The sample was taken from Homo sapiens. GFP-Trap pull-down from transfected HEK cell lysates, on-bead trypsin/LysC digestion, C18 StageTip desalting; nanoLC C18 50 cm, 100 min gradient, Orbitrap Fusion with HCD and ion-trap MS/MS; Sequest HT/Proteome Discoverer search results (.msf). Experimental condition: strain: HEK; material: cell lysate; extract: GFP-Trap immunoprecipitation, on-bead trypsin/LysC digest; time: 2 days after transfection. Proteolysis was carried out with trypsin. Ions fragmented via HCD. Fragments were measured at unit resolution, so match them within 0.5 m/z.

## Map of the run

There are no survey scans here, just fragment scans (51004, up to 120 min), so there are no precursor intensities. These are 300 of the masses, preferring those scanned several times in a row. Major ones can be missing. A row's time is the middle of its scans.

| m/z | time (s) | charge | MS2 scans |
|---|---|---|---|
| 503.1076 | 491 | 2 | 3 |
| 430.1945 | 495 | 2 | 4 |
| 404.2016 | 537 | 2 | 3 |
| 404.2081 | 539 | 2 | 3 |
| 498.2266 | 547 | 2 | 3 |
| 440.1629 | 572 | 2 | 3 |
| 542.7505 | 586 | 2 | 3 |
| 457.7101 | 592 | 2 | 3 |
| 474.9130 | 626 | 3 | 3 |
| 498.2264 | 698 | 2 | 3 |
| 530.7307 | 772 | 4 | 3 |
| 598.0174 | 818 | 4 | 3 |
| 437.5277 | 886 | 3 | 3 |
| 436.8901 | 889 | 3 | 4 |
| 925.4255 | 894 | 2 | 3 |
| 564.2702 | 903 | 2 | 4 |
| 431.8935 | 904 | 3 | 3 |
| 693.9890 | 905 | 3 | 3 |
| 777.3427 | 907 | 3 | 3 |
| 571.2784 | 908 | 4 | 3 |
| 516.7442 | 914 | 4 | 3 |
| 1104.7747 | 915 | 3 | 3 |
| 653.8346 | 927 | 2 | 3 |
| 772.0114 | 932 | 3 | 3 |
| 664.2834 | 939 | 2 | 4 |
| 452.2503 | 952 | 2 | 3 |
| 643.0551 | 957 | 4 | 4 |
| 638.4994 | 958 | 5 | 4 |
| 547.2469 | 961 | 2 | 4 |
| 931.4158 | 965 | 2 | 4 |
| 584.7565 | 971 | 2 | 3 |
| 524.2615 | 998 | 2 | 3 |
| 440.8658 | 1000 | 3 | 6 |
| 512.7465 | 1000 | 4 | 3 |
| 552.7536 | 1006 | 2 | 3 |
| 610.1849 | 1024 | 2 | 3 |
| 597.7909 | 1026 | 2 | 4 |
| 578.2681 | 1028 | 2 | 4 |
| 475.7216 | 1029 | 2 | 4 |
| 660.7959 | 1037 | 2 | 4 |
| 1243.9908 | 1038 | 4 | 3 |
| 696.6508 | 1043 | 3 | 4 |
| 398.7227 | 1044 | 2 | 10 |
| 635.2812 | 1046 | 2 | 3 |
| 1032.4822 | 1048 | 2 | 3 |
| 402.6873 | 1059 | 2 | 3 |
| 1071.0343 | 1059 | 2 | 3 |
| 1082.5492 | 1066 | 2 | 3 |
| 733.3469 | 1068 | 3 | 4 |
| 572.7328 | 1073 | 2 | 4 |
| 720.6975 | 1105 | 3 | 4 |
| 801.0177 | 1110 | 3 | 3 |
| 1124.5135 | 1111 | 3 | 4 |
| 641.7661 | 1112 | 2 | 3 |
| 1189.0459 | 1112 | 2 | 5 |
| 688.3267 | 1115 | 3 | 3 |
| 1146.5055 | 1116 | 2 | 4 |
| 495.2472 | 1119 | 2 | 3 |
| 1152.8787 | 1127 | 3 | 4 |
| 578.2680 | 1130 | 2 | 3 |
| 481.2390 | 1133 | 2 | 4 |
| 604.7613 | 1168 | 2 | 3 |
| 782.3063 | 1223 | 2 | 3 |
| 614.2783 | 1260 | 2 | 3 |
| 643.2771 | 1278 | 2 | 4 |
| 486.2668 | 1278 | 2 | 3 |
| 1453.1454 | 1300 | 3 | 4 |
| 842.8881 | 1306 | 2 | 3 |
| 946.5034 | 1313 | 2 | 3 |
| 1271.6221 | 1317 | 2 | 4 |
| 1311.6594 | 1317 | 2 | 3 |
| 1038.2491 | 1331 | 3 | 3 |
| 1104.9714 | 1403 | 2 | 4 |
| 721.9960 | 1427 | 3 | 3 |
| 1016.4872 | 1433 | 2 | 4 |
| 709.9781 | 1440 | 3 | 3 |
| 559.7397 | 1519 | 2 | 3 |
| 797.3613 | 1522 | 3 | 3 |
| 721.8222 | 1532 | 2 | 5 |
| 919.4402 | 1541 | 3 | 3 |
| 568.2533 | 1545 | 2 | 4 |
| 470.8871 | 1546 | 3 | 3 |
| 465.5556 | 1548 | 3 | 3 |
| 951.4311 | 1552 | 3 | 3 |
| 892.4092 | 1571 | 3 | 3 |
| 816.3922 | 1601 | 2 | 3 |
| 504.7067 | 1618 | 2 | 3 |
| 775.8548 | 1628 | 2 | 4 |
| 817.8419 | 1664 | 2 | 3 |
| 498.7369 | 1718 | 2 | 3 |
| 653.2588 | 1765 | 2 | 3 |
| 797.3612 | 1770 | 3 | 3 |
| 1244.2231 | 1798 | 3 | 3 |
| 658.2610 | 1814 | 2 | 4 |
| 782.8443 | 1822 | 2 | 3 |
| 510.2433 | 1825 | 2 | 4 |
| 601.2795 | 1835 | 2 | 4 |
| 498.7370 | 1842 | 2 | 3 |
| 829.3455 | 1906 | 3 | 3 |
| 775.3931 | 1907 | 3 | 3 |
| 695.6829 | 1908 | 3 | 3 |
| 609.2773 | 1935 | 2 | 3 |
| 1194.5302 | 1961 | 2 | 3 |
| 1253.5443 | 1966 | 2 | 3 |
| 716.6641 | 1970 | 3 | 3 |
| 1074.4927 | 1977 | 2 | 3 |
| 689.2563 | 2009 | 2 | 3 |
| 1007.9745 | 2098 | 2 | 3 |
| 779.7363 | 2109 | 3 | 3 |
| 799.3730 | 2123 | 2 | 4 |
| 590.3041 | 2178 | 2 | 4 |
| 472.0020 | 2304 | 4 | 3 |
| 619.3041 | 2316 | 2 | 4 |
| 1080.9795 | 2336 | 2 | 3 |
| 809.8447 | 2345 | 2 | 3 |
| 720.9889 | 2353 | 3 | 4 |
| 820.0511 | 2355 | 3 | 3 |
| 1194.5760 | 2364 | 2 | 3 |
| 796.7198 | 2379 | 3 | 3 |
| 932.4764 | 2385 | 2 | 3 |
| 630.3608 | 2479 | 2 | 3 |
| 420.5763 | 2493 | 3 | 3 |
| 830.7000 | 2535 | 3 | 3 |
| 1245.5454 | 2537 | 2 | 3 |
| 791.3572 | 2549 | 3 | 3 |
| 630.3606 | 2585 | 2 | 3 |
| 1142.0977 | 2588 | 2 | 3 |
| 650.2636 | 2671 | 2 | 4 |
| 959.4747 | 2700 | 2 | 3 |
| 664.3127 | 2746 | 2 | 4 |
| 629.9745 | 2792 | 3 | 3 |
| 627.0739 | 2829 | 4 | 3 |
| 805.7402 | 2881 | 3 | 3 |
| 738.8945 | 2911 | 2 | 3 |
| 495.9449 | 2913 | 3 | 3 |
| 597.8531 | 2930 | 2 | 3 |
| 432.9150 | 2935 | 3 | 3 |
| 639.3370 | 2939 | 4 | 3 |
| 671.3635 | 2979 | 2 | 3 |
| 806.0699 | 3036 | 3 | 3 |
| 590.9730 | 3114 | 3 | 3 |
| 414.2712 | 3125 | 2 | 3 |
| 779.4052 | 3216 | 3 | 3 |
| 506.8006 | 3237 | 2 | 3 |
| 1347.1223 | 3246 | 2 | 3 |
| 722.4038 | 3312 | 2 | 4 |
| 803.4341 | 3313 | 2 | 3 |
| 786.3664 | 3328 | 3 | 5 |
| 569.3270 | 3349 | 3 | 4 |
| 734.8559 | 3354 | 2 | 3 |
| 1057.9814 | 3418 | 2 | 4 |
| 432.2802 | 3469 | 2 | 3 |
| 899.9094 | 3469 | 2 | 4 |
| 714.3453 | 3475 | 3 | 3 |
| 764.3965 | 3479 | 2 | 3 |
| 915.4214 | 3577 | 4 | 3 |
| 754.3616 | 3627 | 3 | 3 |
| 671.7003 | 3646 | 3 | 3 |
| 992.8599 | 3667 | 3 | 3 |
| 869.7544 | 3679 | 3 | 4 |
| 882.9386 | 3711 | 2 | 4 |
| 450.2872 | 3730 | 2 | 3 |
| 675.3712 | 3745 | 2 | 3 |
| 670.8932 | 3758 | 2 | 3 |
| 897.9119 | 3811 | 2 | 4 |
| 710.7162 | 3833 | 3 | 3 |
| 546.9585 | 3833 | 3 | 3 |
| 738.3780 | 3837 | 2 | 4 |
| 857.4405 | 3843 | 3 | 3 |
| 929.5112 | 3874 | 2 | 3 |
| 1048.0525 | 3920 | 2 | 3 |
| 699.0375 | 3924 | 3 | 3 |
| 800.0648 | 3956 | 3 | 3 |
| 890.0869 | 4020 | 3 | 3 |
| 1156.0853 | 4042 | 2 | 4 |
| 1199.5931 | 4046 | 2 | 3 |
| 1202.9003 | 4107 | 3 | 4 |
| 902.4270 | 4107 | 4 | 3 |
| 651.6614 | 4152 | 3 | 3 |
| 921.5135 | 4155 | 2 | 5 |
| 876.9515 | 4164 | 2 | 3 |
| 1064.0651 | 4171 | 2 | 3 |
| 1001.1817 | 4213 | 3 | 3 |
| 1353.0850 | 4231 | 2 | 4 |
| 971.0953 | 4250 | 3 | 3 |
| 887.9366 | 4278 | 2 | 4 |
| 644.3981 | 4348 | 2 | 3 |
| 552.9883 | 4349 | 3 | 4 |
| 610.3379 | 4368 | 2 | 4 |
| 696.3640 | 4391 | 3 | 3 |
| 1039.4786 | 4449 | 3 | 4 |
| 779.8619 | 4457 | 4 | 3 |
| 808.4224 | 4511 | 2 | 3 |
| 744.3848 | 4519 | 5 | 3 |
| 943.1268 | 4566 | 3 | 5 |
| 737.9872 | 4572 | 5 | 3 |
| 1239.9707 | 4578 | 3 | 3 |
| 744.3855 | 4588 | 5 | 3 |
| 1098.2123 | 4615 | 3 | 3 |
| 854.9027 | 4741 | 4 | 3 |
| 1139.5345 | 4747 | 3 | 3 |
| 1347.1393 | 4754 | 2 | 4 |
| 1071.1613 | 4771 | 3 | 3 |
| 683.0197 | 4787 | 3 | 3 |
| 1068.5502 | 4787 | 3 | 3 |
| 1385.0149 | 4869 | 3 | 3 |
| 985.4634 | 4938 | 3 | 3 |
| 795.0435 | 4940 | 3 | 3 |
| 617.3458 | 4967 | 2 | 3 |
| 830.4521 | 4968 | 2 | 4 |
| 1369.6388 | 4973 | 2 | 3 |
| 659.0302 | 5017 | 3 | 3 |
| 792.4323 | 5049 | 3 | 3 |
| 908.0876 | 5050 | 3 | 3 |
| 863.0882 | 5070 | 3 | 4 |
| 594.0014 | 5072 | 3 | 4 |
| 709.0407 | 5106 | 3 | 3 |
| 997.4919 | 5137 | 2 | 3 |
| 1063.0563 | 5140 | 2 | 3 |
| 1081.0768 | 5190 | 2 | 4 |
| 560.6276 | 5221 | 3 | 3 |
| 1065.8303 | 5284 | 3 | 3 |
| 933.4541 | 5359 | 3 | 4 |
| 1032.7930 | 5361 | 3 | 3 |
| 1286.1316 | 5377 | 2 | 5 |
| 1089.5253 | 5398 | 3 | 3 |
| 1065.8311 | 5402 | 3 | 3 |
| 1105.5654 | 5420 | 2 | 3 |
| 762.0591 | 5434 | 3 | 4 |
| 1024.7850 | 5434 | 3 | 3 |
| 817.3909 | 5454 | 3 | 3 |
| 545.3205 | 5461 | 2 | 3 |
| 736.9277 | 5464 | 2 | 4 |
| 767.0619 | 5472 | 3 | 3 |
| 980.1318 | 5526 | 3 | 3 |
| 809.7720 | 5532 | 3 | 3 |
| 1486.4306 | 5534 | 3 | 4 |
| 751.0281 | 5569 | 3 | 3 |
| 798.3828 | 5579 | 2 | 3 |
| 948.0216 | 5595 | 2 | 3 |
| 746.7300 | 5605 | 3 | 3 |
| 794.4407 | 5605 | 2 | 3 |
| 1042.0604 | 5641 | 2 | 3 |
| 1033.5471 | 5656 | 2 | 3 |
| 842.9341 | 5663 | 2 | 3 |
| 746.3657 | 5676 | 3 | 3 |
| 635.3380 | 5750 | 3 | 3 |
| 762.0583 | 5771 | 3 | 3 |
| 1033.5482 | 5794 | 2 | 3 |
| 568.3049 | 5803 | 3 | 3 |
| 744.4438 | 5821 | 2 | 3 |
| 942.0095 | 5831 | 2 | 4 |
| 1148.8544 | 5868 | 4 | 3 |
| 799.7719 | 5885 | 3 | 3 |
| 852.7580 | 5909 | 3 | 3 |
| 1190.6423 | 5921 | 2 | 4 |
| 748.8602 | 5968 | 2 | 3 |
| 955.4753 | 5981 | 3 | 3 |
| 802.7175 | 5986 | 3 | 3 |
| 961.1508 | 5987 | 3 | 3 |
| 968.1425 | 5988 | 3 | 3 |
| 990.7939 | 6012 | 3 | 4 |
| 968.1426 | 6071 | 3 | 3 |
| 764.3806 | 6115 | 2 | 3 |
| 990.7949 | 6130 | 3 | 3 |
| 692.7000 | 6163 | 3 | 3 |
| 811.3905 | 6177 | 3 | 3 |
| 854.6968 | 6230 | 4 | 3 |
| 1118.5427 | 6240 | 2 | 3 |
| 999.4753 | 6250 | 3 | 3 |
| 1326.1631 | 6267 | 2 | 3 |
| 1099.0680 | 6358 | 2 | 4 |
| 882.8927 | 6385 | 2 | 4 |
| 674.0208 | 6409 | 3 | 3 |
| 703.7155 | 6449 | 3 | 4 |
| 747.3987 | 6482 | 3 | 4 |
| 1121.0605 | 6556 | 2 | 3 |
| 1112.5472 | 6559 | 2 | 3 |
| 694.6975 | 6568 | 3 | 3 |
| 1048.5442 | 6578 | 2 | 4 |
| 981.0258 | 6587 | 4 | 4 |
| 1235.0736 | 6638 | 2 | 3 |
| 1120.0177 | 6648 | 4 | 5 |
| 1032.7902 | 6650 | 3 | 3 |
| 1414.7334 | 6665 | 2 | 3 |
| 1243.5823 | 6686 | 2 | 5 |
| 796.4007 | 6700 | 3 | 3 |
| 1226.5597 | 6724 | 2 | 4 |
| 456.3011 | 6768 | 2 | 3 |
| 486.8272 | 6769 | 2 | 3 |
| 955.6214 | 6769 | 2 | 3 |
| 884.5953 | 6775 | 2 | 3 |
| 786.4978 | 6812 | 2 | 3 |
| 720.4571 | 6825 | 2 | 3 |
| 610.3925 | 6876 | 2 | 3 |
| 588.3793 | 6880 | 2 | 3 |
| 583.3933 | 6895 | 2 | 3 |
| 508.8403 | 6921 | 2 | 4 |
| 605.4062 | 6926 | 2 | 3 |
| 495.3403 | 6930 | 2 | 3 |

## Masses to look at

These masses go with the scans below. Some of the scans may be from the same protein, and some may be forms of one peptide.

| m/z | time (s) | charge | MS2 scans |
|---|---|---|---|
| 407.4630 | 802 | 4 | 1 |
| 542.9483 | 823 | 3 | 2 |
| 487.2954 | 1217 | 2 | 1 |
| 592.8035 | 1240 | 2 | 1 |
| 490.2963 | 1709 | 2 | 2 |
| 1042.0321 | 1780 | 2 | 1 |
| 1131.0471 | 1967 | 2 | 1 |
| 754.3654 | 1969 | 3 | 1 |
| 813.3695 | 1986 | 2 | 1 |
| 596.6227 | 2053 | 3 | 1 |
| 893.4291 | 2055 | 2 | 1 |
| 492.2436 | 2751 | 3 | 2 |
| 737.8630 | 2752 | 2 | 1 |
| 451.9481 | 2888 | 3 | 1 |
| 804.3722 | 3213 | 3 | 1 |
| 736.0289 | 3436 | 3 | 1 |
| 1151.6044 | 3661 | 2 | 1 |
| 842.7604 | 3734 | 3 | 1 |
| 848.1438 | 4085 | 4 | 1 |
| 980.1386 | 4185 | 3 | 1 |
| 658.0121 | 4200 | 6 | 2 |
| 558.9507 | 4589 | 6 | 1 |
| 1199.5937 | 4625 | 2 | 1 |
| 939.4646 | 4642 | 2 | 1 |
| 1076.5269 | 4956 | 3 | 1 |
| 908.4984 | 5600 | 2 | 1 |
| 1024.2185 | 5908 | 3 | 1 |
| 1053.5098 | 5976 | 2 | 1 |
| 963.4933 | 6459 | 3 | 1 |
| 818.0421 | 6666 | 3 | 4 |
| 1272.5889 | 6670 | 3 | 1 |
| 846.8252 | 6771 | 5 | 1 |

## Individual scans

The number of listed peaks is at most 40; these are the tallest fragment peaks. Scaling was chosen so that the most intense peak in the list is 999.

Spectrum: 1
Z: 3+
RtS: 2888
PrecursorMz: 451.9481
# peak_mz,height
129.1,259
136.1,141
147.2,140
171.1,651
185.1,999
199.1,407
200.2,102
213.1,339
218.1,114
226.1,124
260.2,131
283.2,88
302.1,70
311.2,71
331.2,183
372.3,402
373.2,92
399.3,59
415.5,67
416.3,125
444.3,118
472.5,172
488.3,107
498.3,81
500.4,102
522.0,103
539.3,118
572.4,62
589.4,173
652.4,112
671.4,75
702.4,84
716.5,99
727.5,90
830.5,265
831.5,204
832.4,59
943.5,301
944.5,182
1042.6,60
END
Fragment matches:
147.2 → y1 +K
372.3 → y3 +PQ
500.4 → y4 +K
727.5 → y6 +NL
830.5 → y7 +C
943.5 → y8 +L
472.5 → y8++
1042.6 → y9 +V
522.0 → y9++
213.1 → b2 +LV
129.1 → y1-H2O
185.1 → a2
373.2 → y3 iso1
944.5 → y8 iso1
Proposed peptides:
- LVVVLCNLKPQK (fairly high)
Protein: Tyrosine--tRNA ligase, cytoplasmic (YARS1, P54577)

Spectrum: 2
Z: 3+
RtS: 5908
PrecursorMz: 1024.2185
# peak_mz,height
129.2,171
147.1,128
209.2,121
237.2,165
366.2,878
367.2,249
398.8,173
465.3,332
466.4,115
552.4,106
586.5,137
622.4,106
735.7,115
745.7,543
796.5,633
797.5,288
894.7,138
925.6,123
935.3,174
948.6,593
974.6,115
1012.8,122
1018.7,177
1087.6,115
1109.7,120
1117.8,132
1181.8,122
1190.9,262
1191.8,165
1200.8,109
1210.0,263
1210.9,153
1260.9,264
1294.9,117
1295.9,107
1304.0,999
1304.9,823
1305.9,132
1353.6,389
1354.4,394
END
Fragment matches:
147.1 → y1 +K
935.3 → y16++
1210.0 → y21++
1304.0 → y23++ +ST
1353.6 → y24++ +V
948.6 → y25+++ +H
366.2 → b3 +DLH
465.3 → b4 +V
552.4 → b5 +S
1087.6 → b10
129.2 → y1-H2O
1294.9 → y23-H2O++
367.2 → b3 iso1
466.4 → b4 iso1
Proposed peptides:
- DLHVSTGEFTDLKQQLERDSVVLSLLK (fairly high)
Protein: Centromere/kinetochore protein zw10 homolog (ZW10, O43264)

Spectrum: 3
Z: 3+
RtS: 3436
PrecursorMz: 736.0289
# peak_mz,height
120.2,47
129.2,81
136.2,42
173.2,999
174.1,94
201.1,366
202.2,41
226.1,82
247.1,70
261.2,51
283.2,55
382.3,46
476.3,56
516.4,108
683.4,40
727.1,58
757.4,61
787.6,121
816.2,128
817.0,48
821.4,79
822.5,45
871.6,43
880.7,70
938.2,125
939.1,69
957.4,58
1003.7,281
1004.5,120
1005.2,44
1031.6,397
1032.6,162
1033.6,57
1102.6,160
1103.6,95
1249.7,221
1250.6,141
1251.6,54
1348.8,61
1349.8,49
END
Fragment matches:
261.2 → y2 +NK
476.3 → y4 +SK
821.4 → y7 +SEE
1031.6 → y9 +PL
516.4 → y9++
1102.6 → y10 +A
1249.7 → y11 +F
1348.8 → y12 +V
787.6 → y14++ +PQ
816.2 → y15++ +G
880.7 → y16++ +E
938.2 → y17++ +D
1003.7 → y18++ +M
201.1 → b2 +TV
957.4 → b9
129.2 → y1-H2O
871.6 → y16-H2O++
173.2 → a2
120.2 → immonium F
822.5 → y7 iso1
1032.6 → y9 iso1
1103.6 → y10 iso1
1250.6 → y11 iso1
1349.8 → y12 iso1
Proposed peptides:
- TVMDEGPQVFAPLSEESKNK (high)
Protein: Centromere/kinetochore protein zw10 homolog (ZW10, O43264)

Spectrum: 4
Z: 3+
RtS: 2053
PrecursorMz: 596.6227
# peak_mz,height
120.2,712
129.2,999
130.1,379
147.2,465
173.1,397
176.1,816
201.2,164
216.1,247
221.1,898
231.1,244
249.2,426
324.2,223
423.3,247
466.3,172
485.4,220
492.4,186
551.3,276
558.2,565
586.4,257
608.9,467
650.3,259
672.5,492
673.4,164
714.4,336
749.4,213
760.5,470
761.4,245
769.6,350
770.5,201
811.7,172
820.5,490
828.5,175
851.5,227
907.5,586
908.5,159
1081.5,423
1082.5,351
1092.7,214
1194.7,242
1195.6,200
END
Fragment matches:
147.2 → y1 +K
551.3 → y5
714.4 → y6 +Y
851.5 → y7 +H
1081.5 → y9 +TE
1194.7 → y10 +I
769.6 → y13++ +NTQ
249.2 → b2 +FT
129.2 → y1-H2O
231.1 → b2-H2O
221.1 → a2
120.2 → immonium F
1082.5 → y9 iso1
1195.6 → y10 iso1
Proposed peptides:
- FTNTQITEHYSTCIK with an M+2 precursor (fairly high)
Protein: Condensin complex subunit 2 (NCAPH, Q15003)

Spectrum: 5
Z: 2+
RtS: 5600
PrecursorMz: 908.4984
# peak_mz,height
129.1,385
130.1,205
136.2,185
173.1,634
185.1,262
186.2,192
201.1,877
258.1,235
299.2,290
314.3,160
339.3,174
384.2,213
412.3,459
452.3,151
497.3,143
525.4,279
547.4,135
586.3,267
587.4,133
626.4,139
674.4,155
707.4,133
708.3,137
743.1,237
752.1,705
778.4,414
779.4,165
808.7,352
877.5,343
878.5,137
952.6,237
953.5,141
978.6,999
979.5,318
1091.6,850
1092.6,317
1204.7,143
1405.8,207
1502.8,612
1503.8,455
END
Fragment matches:
547.4 → y5
778.4 → y7 +CQ
877.5 → y8 +V
978.6 → y9 +T
1091.6 → y10 +L
1204.7 → y11 +L
1405.8 → y13 +SN
1502.8 → y14 +P
752.1 → y14++
808.7 → y15++ +L
201.1 → b2 +SI
314.3 → b3 +L
129.1 → y1-H2O
743.1 → y14-H2O++
707.4 → b7-H2O
708.3 → b7-NH3
173.1 → a2
779.4 → y7 iso1
878.5 → y8 iso1
979.5 → y9 iso1
1092.6 → y10 iso1
1503.8 → y14 iso1
Proposed peptides:
- SILPSNLLTVCQEGTLK (fairly high)
Protein: Phosphatidylinositol 4-kinase alpha (PI4KA, P42356)

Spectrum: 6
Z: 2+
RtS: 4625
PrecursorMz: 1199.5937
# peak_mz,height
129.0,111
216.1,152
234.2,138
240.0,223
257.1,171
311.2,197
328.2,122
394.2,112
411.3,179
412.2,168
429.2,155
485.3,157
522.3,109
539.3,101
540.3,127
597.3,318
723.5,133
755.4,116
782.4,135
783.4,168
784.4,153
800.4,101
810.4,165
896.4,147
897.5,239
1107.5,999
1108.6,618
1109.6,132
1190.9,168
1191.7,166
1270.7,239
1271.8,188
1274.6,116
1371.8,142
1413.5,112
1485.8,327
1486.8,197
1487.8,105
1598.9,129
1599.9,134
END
Fragment matches:
234.2 → y2 +SK
723.5 → y7
810.4 → y8 +S
897.5 → y9 +S
1107.5 → y11 +PL
1270.7 → y12 +Y
1371.8 → y13 +T
1485.8 → y14 +N
1598.9 → y15 +I
257.1 → b2 +QQ
328.2 → b3 +A
429.2 → b4 +T
800.4 → b7 +QGW
129.0 → y1-H2O
216.1 → y2-H2O
240.0 → b2-NH3
311.2 → b3-NH3
411.3 → b4-H2O
539.3 → b5-H2O
540.3 → b5-NH3
597.3 → b6-NH3
782.4 → b7-H2O
783.4 → b7-NH3
896.4 → b8-NH3
1274.6 → b11-NH3
1190.9 → precursor-H2O++
1108.6 → y11 iso1
1271.8 → y12 iso1
1486.8 → y14 iso1
1599.9 → y15 iso1
Proposed peptides:
- QQATQGWINTYPLSSGMSTISK (high)
Protein: Phosphatidylinositol 4-kinase alpha (PI4KA, P42356)

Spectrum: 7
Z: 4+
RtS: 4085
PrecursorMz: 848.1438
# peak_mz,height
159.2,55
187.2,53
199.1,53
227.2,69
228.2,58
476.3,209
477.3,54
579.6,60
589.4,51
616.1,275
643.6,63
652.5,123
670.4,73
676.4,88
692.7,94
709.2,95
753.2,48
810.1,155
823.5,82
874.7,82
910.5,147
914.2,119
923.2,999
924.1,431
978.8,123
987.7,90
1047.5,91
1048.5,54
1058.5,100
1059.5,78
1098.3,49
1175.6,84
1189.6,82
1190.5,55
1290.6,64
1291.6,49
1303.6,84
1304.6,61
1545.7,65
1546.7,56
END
Fragment matches:
476.3 → y4
589.4 → y5 +L
676.4 → y6 +S
823.5 → y7 +F
910.5 → y8 +S
1047.5 → y9 +H
1175.6 → y10 +Q
1290.6 → y11 +D
753.2 → y13++ +TL
810.1 → y14++ +N
874.7 → y15++ +E
923.2 → y16++ +P
616.1 → y16+++
987.7 → y17++ +E
187.2 → b2 +VS
1058.5 → b9
1189.6 → b10 +M
1303.6 → b11 +N
652.5 → b11++
709.2 → b12++ +L
1545.7 → b13 +E
914.2 → y16-H2O++
978.8 → y17-H2O++
159.2 → a2
477.3 → y4 iso1
1048.5 → y9 iso1
1059.5 → b9 iso1
1190.5 → b10 iso1
1291.6 → y11 iso1
1304.6 → b11 iso1
1546.7 → b13 iso1
Proposed peptides:
- VSNTQYHEVMNLEPENTLDQHSFSLPTCR (fairly high)
Protein: Centromere/kinetochore protein zw10 homolog (ZW10, O43264)

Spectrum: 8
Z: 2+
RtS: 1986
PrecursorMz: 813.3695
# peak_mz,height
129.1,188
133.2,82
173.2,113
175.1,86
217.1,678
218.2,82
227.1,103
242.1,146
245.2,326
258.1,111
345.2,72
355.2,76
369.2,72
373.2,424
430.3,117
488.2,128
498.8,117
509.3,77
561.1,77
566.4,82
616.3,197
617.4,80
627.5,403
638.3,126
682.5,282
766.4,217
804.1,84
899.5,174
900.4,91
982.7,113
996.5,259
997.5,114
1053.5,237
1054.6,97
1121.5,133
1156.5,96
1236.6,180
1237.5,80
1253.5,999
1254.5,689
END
Fragment matches:
133.2 → y1 +N
488.2 → y4 +PEE
616.3 → y5 +K
899.5 → y8 +PAD
996.5 → y9 +P
498.8 → y9++
1053.5 → y10 +G
1156.5 → y11 +C
1253.5 → y12 +P
627.5 → y12++
245.2 → b2 +ML
373.2 → b3 +Q
1236.6 → y12-NH3
682.5 → y13-H2O++
227.1 → b2-H2O
355.2 → b3-H2O
1121.5 → b11-NH3
217.1 → a2
345.2 → a3
617.4 → y5 iso1
900.4 → y8 iso1
997.5 → y9 iso1
1054.6 → y10 iso1
1237.5 → y12-NH3 iso1
1254.5 → y12 iso1
Proposed peptides:
- MLQPCGPPADKPEEN (fairly high)
Protein: Splicing factor 3B subunit 5 (SF3B5, Q9BWJ5)

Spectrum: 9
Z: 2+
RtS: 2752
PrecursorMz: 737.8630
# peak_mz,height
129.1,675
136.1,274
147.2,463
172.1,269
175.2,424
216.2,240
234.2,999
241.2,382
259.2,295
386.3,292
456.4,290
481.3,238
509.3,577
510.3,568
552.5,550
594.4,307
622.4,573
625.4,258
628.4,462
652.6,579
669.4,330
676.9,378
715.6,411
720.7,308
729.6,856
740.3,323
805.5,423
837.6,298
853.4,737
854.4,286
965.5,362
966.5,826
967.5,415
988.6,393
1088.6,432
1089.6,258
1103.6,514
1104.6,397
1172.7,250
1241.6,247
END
Fragment matches:
147.2 → y1 +K
234.2 → y2 +S
510.3 → y4 +FE
625.4 → y5 +D
740.3 → y6 +D
853.4 → y7 +I
966.5 → y8 +I
1103.6 → y9 +H
552.5 → y9++
652.6 → y11++ +SL
172.1 → b2 +NG
259.2 → b3 +S
509.3 → b5 +LH
622.4 → b6 +I
965.5 → b9 +IDD
1241.6 → b11 +FE
129.1 → y1-H2O
216.2 → y2-H2O
241.2 → b3-H2O
481.3 → a5
854.4 → y7 iso1
967.5 → y8 iso1
1104.6 → y9 iso1
Proposed peptides:
- NGSLHIIDDFESK (high)
Protein: WAS/WASL-interacting protein family member 3 (WIPF3, A6NGB9)

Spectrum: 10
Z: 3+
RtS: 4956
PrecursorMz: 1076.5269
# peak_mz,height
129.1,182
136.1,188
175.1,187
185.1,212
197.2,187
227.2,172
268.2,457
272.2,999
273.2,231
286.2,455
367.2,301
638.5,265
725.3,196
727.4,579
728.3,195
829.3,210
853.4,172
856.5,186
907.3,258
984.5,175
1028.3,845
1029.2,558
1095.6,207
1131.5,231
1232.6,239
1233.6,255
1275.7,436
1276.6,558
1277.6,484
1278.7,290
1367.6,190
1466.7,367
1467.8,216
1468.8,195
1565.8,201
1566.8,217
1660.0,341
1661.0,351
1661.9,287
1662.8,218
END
Fragment matches:
175.1 → y1 +R
272.2 → y2 +P
727.4 → y6
856.5 → y7 +E
984.5 → y8 +Q
1131.5 → y9 +F
1232.6 → y10 +T
1565.8 → y13 +YAV
286.2 → b2 +RE
725.3 → b5 +YYI
853.4 → b6 +Q
1095.6 → b8 +LE
1367.6 → b11 +SGQ
1466.7 → b12 +V
268.2 → b2-H2O
129.1 → a1
136.1 → immonium Y
728.3 → y6 iso1
1467.8 → b12 iso1
1566.8 → y13 iso1
Proposed peptides:
- REYYIQLESGQVPVYAVTFQEPENDPR (high)
Protein: Protein ELYS (AHCTF1, Q8WYP5)

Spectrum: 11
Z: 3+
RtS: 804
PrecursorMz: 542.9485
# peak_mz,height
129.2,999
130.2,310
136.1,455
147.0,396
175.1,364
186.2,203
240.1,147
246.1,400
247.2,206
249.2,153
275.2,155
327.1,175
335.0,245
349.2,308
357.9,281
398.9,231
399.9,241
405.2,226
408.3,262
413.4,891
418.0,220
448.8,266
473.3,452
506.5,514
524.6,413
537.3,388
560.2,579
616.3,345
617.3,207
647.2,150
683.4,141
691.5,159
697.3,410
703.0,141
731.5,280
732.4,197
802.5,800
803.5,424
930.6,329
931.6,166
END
Fragment matches:
175.1 → y1 +R
246.1 → y2 +A
616.3 → y5 +IKE
731.5 → y6 +D
802.5 → y7 +A
930.6 → y8 +Q
473.3 → b5
560.2 → b6 +S
697.3 → b7 +H
349.2 → b7++
413.4 → b8++ +Q
448.8 → b9++ +A
506.5 → b10++ +D
691.5 → b13++ +IKE
129.2 → a1
537.3 → precursor-H2O+++
803.5 → y7 iso1
931.6 → y8 iso1
Proposed peptides:
- RSASASHQADIKEAR (high)
Protein: Delta(14)-sterol reductase LBR (LBR, Q14739)

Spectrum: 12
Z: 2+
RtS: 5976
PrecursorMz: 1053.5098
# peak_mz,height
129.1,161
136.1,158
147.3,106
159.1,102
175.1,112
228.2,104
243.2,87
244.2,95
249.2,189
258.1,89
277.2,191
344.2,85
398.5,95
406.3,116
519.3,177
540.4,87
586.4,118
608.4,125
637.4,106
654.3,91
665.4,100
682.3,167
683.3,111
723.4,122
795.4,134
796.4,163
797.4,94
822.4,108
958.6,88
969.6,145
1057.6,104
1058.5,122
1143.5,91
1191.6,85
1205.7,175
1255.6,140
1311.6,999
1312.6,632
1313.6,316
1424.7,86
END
Fragment matches:
147.3 → y1 +K
608.4 → y6
723.4 → y7 +D
822.4 → y8 +V
969.6 → y9 +F
1311.6 → y12 +PNM
1424.7 → y13 +I
277.2 → b2 +IY
682.3 → b6
795.4 → b7 +I
129.1 → y1-H2O
243.2 → y2-NH3
406.3 → b3-H2O
665.4 → b6-NH3
249.2 → a2
540.4 → a5
654.3 → a6
136.1 → immonium Y
1312.6 → y12 iso1
Proposed peptides:
- IYFGSNIPNMFVDSSCALK (fairly high)
Protein: Erlin-1 (ERLIN1, O75477)

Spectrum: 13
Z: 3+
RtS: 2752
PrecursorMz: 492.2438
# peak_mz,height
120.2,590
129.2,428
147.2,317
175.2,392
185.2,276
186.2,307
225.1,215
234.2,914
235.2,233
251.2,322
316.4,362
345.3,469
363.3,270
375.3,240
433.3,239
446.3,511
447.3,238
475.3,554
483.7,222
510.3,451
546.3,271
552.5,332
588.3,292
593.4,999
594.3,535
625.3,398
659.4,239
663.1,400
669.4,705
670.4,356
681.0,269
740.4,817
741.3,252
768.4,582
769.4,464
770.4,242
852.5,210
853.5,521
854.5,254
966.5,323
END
Same neutral mass as scan 9, in a different charge state and at about the same time. Shared peaks include scan 9's y1, y2, y4, y5, y6, y7, y8 and y9++.
Fragment matches:
147.2 → y1 +K
234.2 → y2 +S
363.3 → y3 +E
510.3 → y4 +F
625.3 → y5 +D
740.4 → y6 +D
853.5 → y7 +I
966.5 → y8 +I
552.5 → y9++ +H
681.0 → y12++ +GSL
129.2 → y1-H2O
483.7 → y8++ or b9++
120.2 → immonium F
741.3 → y6 iso1
854.5 → y7 iso1
Proposed peptides:
- NGSLHIIDDFESK (high)
Protein: WAS/WASL-interacting protein family member 3 (WIPF3, A6NGB9)

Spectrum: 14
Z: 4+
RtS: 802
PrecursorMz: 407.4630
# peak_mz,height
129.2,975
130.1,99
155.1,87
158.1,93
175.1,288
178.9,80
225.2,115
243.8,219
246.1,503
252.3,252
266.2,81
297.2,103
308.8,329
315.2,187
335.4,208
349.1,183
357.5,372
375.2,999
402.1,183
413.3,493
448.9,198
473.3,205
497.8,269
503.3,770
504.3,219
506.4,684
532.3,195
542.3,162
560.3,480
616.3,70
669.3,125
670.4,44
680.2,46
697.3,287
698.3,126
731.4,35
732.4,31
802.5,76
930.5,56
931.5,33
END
Same neutral mass as scan 11, at another charge and at about the same time. Recurring here: that scan's b9++, b10++, y1, y2, y5, y6, y7 and y8.
Fragment matches:
175.1 → y1 +R
246.1 → y2 +A
375.2 → y3 +E
503.3 → y4 +K
252.3 → y4++
616.3 → y5 +I
308.8 → y5++
731.4 → y6 +D
802.5 → y7 +A
930.5 → y8 +Q
315.2 → b3 +RSA
473.3 → b5 +SA
560.3 → b6 +S
697.3 → b7 +H
349.1 → b7++
413.3 → b8++ +Q
448.9 → b9++ +A
506.4 → b10++ +D
297.2 → b3-H2O
542.3 → b6-H2O
680.2 → b7-NH3
129.2 → a1
532.3 → a6
158.1 → y1-NH3 or b3++
402.1 → b4 or y7++
504.3 → y4 iso1
698.3 → b7 iso1
931.5 → y8 iso1
Proposed peptides:
- RSASASHQADIKEAR (high)
Protein: Delta(14)-sterol reductase LBR (LBR, Q14739)

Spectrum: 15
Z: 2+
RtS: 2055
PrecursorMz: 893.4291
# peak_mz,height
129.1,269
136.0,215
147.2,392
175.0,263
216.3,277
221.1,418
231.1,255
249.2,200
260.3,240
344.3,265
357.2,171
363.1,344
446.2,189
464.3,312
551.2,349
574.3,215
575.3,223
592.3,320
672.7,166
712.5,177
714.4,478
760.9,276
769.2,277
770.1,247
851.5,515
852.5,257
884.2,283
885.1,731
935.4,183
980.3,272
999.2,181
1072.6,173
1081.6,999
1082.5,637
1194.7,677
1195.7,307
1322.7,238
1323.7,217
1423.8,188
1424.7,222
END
Fragment matches:
147.2 → y1 +K
260.3 → y2 +I
551.2 → y5 +STC
714.4 → y6 +Y
851.5 → y7 +H
1081.6 → y9 +TE
1194.7 → y10 +I
1423.8 → y12 +TQ
249.2 → b2 +FT
592.3 → b5 +NTQ
935.4 → b8 +ITE
1072.6 → b9 +H
129.1 → y1-H2O
231.1 → b2-H2O
446.2 → b4-H2O
574.3 → b5-H2O
575.3 → b5-NH3
221.1 → a2
363.1 → b3 or y3
464.3 → y4 or b4
712.5 → y12++ or b12++
1322.7 → y11 or b11
136.0 → immonium Y
852.5 → y7 iso1
1082.5 → y9 iso1
1195.7 → y10 iso1
Proposed peptides:
- FTNTQITEHYSTCIK (fairly high)
Protein: Condensin complex subunit 2 (NCAPH, Q15003)

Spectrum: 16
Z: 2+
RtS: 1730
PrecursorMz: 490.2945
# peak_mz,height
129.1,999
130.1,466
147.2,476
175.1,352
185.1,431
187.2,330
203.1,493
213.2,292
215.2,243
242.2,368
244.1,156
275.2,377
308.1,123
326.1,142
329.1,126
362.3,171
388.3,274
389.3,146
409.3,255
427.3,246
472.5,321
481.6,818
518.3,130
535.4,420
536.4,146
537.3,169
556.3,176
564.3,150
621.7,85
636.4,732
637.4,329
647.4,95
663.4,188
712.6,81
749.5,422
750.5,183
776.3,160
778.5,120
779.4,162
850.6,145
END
Fragment matches:
147.2 → y1 +K
275.2 → y2 +K
388.3 → y3 +L
535.4 → y4 +F
636.4 → y5 +T
749.5 → y6 +L
850.6 → y7 +T
129.1 → y1-H2O
213.2 → b2-H2O
326.1 → b3-H2O
427.3 → b4-H2O
203.1 → a2
564.3 → a5
481.6 → precursor-H2O++
536.4 → y4 iso1
637.4 → y5 iso1
750.5 → y6 iso1
Proposed peptides:
- ETLTFLKK (high)
Protein: Protein ELYS (AHCTF1, Q8WYP5)

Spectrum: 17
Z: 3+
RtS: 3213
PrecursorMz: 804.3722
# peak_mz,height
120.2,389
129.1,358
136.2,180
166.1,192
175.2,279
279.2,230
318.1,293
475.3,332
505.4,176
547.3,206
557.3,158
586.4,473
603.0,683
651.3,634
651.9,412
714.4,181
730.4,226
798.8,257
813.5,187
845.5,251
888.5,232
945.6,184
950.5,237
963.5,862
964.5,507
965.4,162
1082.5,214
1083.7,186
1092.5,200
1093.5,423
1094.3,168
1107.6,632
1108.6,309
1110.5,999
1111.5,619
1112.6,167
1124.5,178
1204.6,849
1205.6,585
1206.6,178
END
Fragment matches:
475.3 → y4
1107.6 → y9
1204.6 → y10 +P
603.0 → y10++
651.3 → y11++ +P
963.5 → b8
1110.5 → b9 +F
129.1 → y1-H2O
1092.5 → b9-H2O
798.8 → precursor-H2O+++
120.2 → immonium F
136.2 → immonium Y
964.5 → b8 iso1
1108.6 → y9 iso1
1111.5 → b9 iso1
1205.6 → y10 iso1
Proposed peptides:
- FTFHSVEDFPPPDEYKPCQK (fairly high)
Protein: WAS/WASL-interacting protein family member 3 (WIPF3, A6NGB9)

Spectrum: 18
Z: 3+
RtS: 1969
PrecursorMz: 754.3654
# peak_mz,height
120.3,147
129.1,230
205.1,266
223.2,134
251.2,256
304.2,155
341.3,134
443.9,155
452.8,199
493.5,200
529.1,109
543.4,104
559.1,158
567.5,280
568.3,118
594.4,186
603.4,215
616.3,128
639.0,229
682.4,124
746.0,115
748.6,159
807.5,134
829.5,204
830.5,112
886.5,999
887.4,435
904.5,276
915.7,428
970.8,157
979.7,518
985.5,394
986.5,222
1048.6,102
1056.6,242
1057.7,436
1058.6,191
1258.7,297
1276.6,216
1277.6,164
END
Fragment matches:
567.5 → y4
682.4 → y5 +D
829.5 → y6 +F
886.5 → y7 +G
985.5 → y8 +V
493.5 → y8++
1056.6 → y9 +A
807.5 → y14++
915.7 → y16++ +SE
979.7 → y17++ +Q
1057.7 → y19++ +GV
205.1 → b2 +FG
304.2 → b3 +V
603.4 → b11++
1276.6 → b12 +A
639.0 → b12++
129.1 → y1-H2O
1048.6 → y19-H2O++
594.4 → b11-H2O++
904.5 → a8
443.9 → y7++ or y12+++
748.6 → precursor-H2O+++
568.3 → y4 iso1
830.5 → y6 iso1
887.4 → y7 iso1
986.5 → y8 iso1
1277.6 → b12 iso1
Proposed peptides:
- FGVQSERQDSAAVGFDYKEK (high)
Protein: Src substrate cortactin (CTTN, Q14247)

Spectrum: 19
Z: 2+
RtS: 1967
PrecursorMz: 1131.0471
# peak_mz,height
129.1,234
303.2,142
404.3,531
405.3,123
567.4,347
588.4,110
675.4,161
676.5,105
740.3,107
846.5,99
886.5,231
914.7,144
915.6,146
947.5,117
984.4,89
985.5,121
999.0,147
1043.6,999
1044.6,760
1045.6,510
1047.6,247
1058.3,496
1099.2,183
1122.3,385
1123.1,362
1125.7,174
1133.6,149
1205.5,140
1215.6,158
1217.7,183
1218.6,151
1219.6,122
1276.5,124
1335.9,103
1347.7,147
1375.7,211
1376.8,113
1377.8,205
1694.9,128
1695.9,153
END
The same neutral mass as scan 18, at another charge and at about the same time. Recurring here: that scan's b12, y4, y7 and y8.
Fragment matches:
404.3 → y3 +KEK
567.4 → y4 +Y
886.5 → y7 +GFD
985.5 → y8 +V
1047.6 → b9
1205.5 → b11 +SA
1276.5 → b12 +A
1375.7 → b13 +V
1694.9 → b16 +GFD
1058.3 → b19++ +YKE
129.1 → y1-H2O
1347.7 → a13
915.6 → b8-NH3 or y16++
1122.3 → precursor-H2O++
405.3 → y3 iso1
1376.8 → b13 iso1
1695.9 → b16 iso1
Proposed peptides:
- FGVQSERQDSAAVGFDYKEK (fairly high)
Protein: Src substrate cortactin (CTTN, Q14247)

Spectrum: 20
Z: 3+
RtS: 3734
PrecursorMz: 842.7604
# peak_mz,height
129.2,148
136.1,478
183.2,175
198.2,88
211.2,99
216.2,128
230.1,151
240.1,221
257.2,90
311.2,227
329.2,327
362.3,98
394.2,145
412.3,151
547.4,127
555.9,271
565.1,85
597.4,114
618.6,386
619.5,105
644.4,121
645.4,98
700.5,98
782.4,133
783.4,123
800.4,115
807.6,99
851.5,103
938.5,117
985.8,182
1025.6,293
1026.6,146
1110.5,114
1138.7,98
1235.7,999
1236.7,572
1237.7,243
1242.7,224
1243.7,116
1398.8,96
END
Against scan 6, this peptide measures about 128.09 Da heavier. Recurring here: that scan's b2 and b7. Shifted by that mass: that scan's y2 to 362.3 (y3 here), y7 to 851.5 (y8 here), y8 to 938.5 (y9 here), y9 to 1025.6 (y10 here), y11 to 1235.7 (y12 here).
Fragment matches:
362.3 → y3 +SKK
851.5 → y8
938.5 → y9 +S
1025.6 → y10 +S
1138.7 → y11 +L
1235.7 → y12 +P
618.6 → y12++
1398.8 → y13 +Y
807.6 → y15++ +NT
985.8 → y18++ +GWI
257.2 → b2 +QQ
800.4 → b7
565.1 → b10++ +INT
240.1 → b2-NH3
311.2 → b3-NH3
412.3 → b4-NH3
597.4 → b6-NH3
782.4 → b7-H2O
1110.5 → b10-H2O
129.2 → y1-H2O or b2++
136.1 → immonium Y
1236.7 → y12 iso1
Proposed peptides:
- QQATQGWINTYPLSSGMSTISKK (high)
Protein: Phosphatidylinositol 4-kinase alpha (PI4KA, P42356)

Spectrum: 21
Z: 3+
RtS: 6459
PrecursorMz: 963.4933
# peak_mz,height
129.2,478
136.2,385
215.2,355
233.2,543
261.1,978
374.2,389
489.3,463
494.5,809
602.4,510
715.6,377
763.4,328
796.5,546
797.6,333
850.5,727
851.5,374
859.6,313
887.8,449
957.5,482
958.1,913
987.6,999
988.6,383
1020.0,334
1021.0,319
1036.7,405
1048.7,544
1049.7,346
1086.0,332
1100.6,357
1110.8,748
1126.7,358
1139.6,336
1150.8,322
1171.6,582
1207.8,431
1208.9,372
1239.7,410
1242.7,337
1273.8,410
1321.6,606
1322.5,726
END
Fragment matches:
850.5 → y8
987.6 → y9 +H
494.5 → y9++
1100.6 → y10 +L
1171.6 → y11 +A
1242.7 → y12 +A
887.8 → y25+++
1048.7 → b9
859.6 → b16++
1020.0 → b19++ +ALH
763.4 → y7 or b7
851.5 → y8 iso1
988.6 → y9 iso1
1049.7 → b9 iso1
Proposed peptides:
- EVFQTASERVEAEGLAALHSLTACLSR (fairly high)
Protein: MMS19 nucleotide excision repair protein homolog (MMS19, Q96T76)

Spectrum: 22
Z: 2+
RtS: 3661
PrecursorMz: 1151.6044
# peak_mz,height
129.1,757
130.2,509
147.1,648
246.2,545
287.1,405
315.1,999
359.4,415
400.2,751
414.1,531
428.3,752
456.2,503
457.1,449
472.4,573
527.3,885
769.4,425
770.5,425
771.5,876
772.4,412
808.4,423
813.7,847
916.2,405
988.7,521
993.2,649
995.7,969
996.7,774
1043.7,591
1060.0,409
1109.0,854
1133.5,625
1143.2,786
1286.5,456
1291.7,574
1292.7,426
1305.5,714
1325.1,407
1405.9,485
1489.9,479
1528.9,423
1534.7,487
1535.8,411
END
Fragment matches:
147.1 → y1 +K
246.2 → y2 +V
359.4 → y3 +L
472.4 → y4 +L
1133.5 → y10
1291.7 → y12 +GT
1534.7 → y14 +EN
315.1 → b3 +LSN
428.3 → b4 +I
527.3 → b5 +V
129.1 → y1-H2O
287.1 → a3
400.2 → a4
1292.7 → y12 iso1
1535.8 → y14 iso1
Proposed peptides:
- LSNIVLKENGTGNMDEDLLVK (high)
Protein: Condensin-2 complex subunit D3 (NCAPD3, P42695)

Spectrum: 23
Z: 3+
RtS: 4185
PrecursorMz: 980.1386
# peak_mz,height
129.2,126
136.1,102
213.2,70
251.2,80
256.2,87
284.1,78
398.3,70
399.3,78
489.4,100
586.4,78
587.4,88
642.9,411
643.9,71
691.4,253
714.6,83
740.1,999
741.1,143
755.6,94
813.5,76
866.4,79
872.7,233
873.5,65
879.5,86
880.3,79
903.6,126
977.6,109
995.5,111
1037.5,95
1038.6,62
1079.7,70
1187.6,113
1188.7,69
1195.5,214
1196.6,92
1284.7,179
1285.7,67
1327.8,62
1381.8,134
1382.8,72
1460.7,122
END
Fragment matches:
977.6 → y9
489.4 → y9++
1187.6 → y11 +PL
1284.7 → y12 +P
642.9 → y12++
1381.8 → y13 +P
691.4 → y13++
740.1 → y14++ +P
872.7 → y17++ +PPA
1195.5 → b12
1460.7 → b15 +PPA
136.1 → immonium Y
1188.7 → y11 iso1
1196.6 → b12 iso1
Proposed peptides:
- AEPASPAQDAQEPPAPPPPLPPYASCSPR (fairly high)
Protein: WAS/WASL-interacting protein family member 3 (WIPF3, A6NGB9)

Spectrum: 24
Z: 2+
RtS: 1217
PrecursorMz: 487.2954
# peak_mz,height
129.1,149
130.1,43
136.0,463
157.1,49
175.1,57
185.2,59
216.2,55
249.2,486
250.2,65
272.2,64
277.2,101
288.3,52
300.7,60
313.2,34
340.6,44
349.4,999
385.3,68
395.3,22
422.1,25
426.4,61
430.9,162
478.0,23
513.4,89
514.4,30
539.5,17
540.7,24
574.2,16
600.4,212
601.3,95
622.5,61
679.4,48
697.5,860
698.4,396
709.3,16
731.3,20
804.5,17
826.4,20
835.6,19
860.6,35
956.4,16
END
Fragment matches:
175.1 → y1 +R
272.2 → y2 +P
385.3 → y3 +I
513.4 → y4 +K
600.4 → y5 +S
300.7 → y5++
697.5 → y6 +P
349.4 → y6++
860.6 → y7 +Y
430.9 → y7++
277.2 → b2 +IY
157.1 → y1-H2O
679.4 → y6-H2O
249.2 → a2
136.0 → immonium Y
514.4 → y4 iso1
601.3 → y5 iso1
698.4 → y6 iso1
Proposed peptides:
- IYPSKIPR (high)
Protein: WAS/WASL-interacting protein family member 3 (WIPF3, A6NGB9)

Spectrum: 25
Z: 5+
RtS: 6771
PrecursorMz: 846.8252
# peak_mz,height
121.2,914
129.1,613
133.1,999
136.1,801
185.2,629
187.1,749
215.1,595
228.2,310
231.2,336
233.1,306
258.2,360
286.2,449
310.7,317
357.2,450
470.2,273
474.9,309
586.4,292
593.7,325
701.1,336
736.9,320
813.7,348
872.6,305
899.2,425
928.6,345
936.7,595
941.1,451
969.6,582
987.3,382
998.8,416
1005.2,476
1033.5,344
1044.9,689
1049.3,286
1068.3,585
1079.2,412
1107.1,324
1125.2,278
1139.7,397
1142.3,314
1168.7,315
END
Fragment matches: none made
Proposed peptides: no peptide assigned

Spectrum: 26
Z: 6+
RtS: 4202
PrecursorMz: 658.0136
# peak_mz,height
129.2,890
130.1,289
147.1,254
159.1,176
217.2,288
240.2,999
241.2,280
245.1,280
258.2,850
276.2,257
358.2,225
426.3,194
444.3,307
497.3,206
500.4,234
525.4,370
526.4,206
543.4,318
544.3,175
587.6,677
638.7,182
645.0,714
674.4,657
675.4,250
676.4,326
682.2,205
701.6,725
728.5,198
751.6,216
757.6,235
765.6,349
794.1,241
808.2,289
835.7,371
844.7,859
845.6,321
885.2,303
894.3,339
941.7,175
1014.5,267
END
Fragment matches: none made
Proposed peptides: none found

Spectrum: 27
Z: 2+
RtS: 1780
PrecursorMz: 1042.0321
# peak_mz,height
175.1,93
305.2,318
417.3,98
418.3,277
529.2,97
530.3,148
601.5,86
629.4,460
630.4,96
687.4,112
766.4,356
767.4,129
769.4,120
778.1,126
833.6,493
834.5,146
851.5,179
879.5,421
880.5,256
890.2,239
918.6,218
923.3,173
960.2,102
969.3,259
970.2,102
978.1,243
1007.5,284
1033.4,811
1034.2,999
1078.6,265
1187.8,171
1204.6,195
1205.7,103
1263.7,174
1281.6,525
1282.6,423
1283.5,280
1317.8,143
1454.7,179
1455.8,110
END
Fragment matches:
305.2 → y3 +GTK
418.3 → y4 +I
1204.6 → y12
1317.8 → y13 +I
1454.7 → y14 +H
417.3 → b3 +MRE
530.3 → b4 +I
629.4 → b5 +V
766.4 → b6 +H
879.5 → b7 +I
1007.5 → b8 +Q
1078.6 → b9 +A
1263.7 → b11 +GQ
769.4 → b14++ +CGN
833.6 → b15++ +Q
918.6 → b17++ +IG
969.3 → b18++ +T
529.2 → y5-NH3
851.5 → a7
1033.4 → precursor-H2O++
630.4 → b5 iso1
767.4 → b6 iso1
880.5 → b7 iso1
1205.7 → y12 iso1
1455.8 → y14 iso1
Proposed peptides:
- MREIVHIQAGQCGNQIGTK (fairly high)
Protein: Tubulin beta-6 chain (TUBB6, Q9BUF5)

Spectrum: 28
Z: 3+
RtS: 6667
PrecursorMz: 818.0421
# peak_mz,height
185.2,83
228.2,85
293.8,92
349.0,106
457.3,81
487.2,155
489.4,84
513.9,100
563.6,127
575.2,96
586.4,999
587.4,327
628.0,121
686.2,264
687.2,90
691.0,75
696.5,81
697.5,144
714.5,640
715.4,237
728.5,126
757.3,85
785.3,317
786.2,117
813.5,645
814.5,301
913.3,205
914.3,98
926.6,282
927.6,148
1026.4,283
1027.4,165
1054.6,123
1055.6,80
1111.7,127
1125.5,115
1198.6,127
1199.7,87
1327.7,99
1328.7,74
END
Fragment matches:
728.5 → y7
785.3 → y8 +G
563.6 → b19++
628.0 → b11 or y26+++
913.3 → y10 or b16
786.2 → y8 iso1
Proposed peptides:
- GGGGGGGGGGGGGGGGGGVGGGGAGGGAGGGRSPVR (low)
Protein: Short stature homeobox protein 2 (SHOX2, O60902), if the peptide is right

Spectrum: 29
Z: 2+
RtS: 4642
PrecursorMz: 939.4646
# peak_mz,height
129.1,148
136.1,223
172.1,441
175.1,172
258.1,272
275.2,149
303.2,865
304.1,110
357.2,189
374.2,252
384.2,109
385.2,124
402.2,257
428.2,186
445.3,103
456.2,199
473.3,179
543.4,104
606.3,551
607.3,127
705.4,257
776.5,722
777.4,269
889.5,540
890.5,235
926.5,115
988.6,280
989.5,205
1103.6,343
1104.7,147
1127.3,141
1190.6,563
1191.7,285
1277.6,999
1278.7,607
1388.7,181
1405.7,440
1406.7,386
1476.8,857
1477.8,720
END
Fragment matches:
175.1 → y1 +R
606.3 → y5
705.4 → y6 +V
776.5 → y7 +A
889.5 → y8 +I
988.6 → y9 +V
1103.6 → y10 +D
1190.6 → y11 +S
1277.6 → y12 +S
1405.7 → y13 +Q
1476.8 → y14 +A
172.1 → b2 +GN
303.2 → b3 +M
402.2 → b4 +V
473.3 → b5 +A
357.2 → y3-H2O
543.4 → y10-H2O++
1388.7 → y13-NH3
384.2 → b4-H2O
385.2 → b4-NH3
456.2 → b5-NH3
275.2 → a3
374.2 → a4
445.3 → a5
607.3 → y5 iso1
777.4 → y7 iso1
890.5 → y8 iso1
1104.7 → y10 iso1
1191.7 → y11 iso1
1278.7 → y12 iso1
1406.7 → y13 iso1
1477.8 → y14 iso1
Proposed peptides:
- GNMVAQSSDVIAVCQSLR (fairly high)
Protein: MMS19 nucleotide excision repair protein homolog (MMS19, Q96T76)

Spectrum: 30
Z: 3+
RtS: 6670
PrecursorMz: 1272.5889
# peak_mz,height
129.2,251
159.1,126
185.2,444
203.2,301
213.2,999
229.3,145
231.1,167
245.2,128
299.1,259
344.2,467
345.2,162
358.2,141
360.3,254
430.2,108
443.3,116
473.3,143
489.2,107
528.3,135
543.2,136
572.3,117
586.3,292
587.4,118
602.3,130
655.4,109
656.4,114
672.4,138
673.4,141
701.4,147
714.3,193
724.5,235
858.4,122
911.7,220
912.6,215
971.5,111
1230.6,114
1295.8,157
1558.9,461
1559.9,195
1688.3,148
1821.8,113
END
Fragment matches:
528.3 → y4
724.5 → y6 +PV
1230.6 → y10
1821.8 → y15
911.7 → y15++
858.4 → y21+++
213.2 → b2 +VL
344.2 → b3 +M
443.3 → b4 +V
572.3 → b5 +E
701.4 → b6 +E
185.2 → a2
673.4 → a6
159.1 → immonium W
Proposed peptides:
- VLMVEEPSMNLEWLYGCPPPYHTFEEPVYMKS (fairly high)
Protein: Cytochrome c oxidase subunit 1 (MT-CO1, P00395)

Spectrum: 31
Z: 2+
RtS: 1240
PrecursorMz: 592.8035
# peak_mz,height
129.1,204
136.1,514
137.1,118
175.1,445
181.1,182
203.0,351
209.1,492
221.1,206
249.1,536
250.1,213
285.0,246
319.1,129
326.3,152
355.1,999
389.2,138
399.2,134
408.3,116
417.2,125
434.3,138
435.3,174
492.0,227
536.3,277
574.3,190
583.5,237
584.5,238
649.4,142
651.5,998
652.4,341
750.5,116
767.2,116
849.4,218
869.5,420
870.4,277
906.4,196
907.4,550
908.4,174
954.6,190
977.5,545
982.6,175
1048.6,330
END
Fragment matches:
399.2 → y3 +SHR
869.5 → y7
435.3 → y7++
982.6 → y8 +I
492.0 → y8++
203.0 → b2 +MA
175.1 → y1 or a2
536.3 → y4 or b5
649.4 → y5 or b6
136.1 → immonium Y
870.4 → y7 iso1
Proposed peptides:
- MAIGYLHSHR (high)
Protein: Protein O-mannosyl-transferase 2 (POMT2, Q9UKY4)

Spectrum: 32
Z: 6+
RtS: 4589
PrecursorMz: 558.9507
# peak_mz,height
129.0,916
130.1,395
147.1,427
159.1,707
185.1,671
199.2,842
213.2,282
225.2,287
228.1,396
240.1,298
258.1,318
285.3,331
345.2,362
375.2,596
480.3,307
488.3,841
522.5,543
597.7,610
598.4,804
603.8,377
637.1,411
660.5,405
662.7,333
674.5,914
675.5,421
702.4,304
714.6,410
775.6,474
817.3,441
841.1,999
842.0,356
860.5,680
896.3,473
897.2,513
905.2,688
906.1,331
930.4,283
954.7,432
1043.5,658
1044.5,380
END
Fragment matches:
147.1 → y1 +K
775.6 → y13++
841.1 → y14++ +M
905.2 → y15++ +Q
603.8 → y15+++
954.7 → y16++ +V
637.1 → y16+++
598.4 → b5
1043.5 → b9
522.5 → b9++
129.0 → y1-H2O
480.3 → y4-H2O
199.2 → a2
1044.5 → b9 iso1
Proposed peptides:
- IISHFSQDDLTALVQMTEKEHGDRVFFGK (fairly high)
Protein: Activating signal cointegrator 1 complex subunit 3 (ASCC3, Q8N3C0)

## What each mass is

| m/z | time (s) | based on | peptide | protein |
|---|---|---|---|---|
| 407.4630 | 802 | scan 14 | RSASASHQADIKEAR | LBR |
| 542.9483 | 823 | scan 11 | RSASASHQADIKEAR | LBR |
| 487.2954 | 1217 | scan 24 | IYPSKIPR | WIPF3 |
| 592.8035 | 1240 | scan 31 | MAIGYLHSHR | POMT2 |
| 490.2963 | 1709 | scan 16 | ETLTFLKK | AHCTF1 |
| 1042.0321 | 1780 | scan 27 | MREIVHIQAGQCGNQIGTK | TUBB6 |
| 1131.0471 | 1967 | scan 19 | FGVQSERQDSAAVGFDYKEK | CTTN |
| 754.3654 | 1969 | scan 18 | FGVQSERQDSAAVGFDYKEK | CTTN |
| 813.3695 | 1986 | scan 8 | MLQPCGPPADKPEEN | SF3B5 |
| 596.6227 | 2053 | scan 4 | FTNTQITEHYSTCIK with an M+2 precursor | NCAPH |
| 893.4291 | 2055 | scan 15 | FTNTQITEHYSTCIK | NCAPH |
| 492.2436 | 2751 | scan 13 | NGSLHIIDDFESK | WIPF3 |
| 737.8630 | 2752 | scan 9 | NGSLHIIDDFESK | WIPF3 |
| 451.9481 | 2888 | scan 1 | LVVVLCNLKPQK | YARS1 |
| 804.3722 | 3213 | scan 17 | FTFHSVEDFPPPDEYKPCQK | WIPF3 |
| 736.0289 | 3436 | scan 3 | TVMDEGPQVFAPLSEESKNK | ZW10 |
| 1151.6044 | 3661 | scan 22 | LSNIVLKENGTGNMDEDLLVK | NCAPD3 |
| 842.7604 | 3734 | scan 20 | QQATQGWINTYPLSSGMSTISKK | PI4KA |
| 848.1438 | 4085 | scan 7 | VSNTQYHEVMNLEPENTLDQHSFSLPTCR | ZW10 |
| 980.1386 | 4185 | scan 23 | AEPASPAQDAQEPPAPPPPLPPYASCSPR | WIPF3 |
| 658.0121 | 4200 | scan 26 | unlabelled | - |
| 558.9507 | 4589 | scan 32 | IISHFSQDDLTALVQMTEKEHGDRVFFGK | ASCC3 |
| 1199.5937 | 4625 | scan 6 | QQATQGWINTYPLSSGMSTISK | PI4KA |
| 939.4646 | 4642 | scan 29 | GNMVAQSSDVIAVCQSLR | MMS19 |
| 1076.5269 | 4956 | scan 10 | REYYIQLESGQVPVYAVTFQEPENDPR | AHCTF1 |
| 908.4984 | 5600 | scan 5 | SILPSNLLTVCQEGTLK | PI4KA |
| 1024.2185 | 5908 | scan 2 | DLHVSTGEFTDLKQQLERDSVVLSLLK | ZW10 |
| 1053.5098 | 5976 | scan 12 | IYFGSNIPNMFVDSSCALK | ERLIN1 |
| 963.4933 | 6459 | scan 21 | EVFQTASERVEAEGLAALHSLTACLSR | MMS19 |
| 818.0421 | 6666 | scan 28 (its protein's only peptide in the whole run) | GGGGGGGGGGGGGGGGGGVGGGGAGGGAGGGRSPVR (uncertain) | SHOX2, if the peptide is right (rests on one peptide) |
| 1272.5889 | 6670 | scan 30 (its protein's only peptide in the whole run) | VLMVEEPSMNLEWLYGCPPPYHTFEEPVYMKS | MT-CO1 (rests on one peptide) |
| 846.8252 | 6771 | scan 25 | unlabelled | - |

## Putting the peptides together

- Scans 2, 3 and 7: 3 peptides of Centromere/kinetochore protein zw10 homolog (ZW10, O43264). These scans cover residues 84-110, 450-478 and 688-707 of its 779 residues.
- Scans 5, 6 and 20: 3 peptides of Phosphatidylinositol 4-kinase alpha (PI4KA, P42356). These scans cover residues 236-252 and 1446-1468 of its 2102 residues.
- Scans 9, 13, 17, 23 and 24: 4 peptides of WAS/WASL-interacting protein family member 3 (WIPF3, A6NGB9). These scans cover residues 277-305 and 410-450 of its 483 residues.
- Scans 10 and 16: 2 peptides of Protein ELYS (AHCTF1, Q8WYP5). These scans cover residues 254-280 and 498-505 of its 2266 residues.
- Scans 21 and 29: 2 peptides of MMS19 nucleotide excision repair protein homolog (MMS19, Q96T76). These scans cover residues 308-334 and 586-603 of its 1030 residues.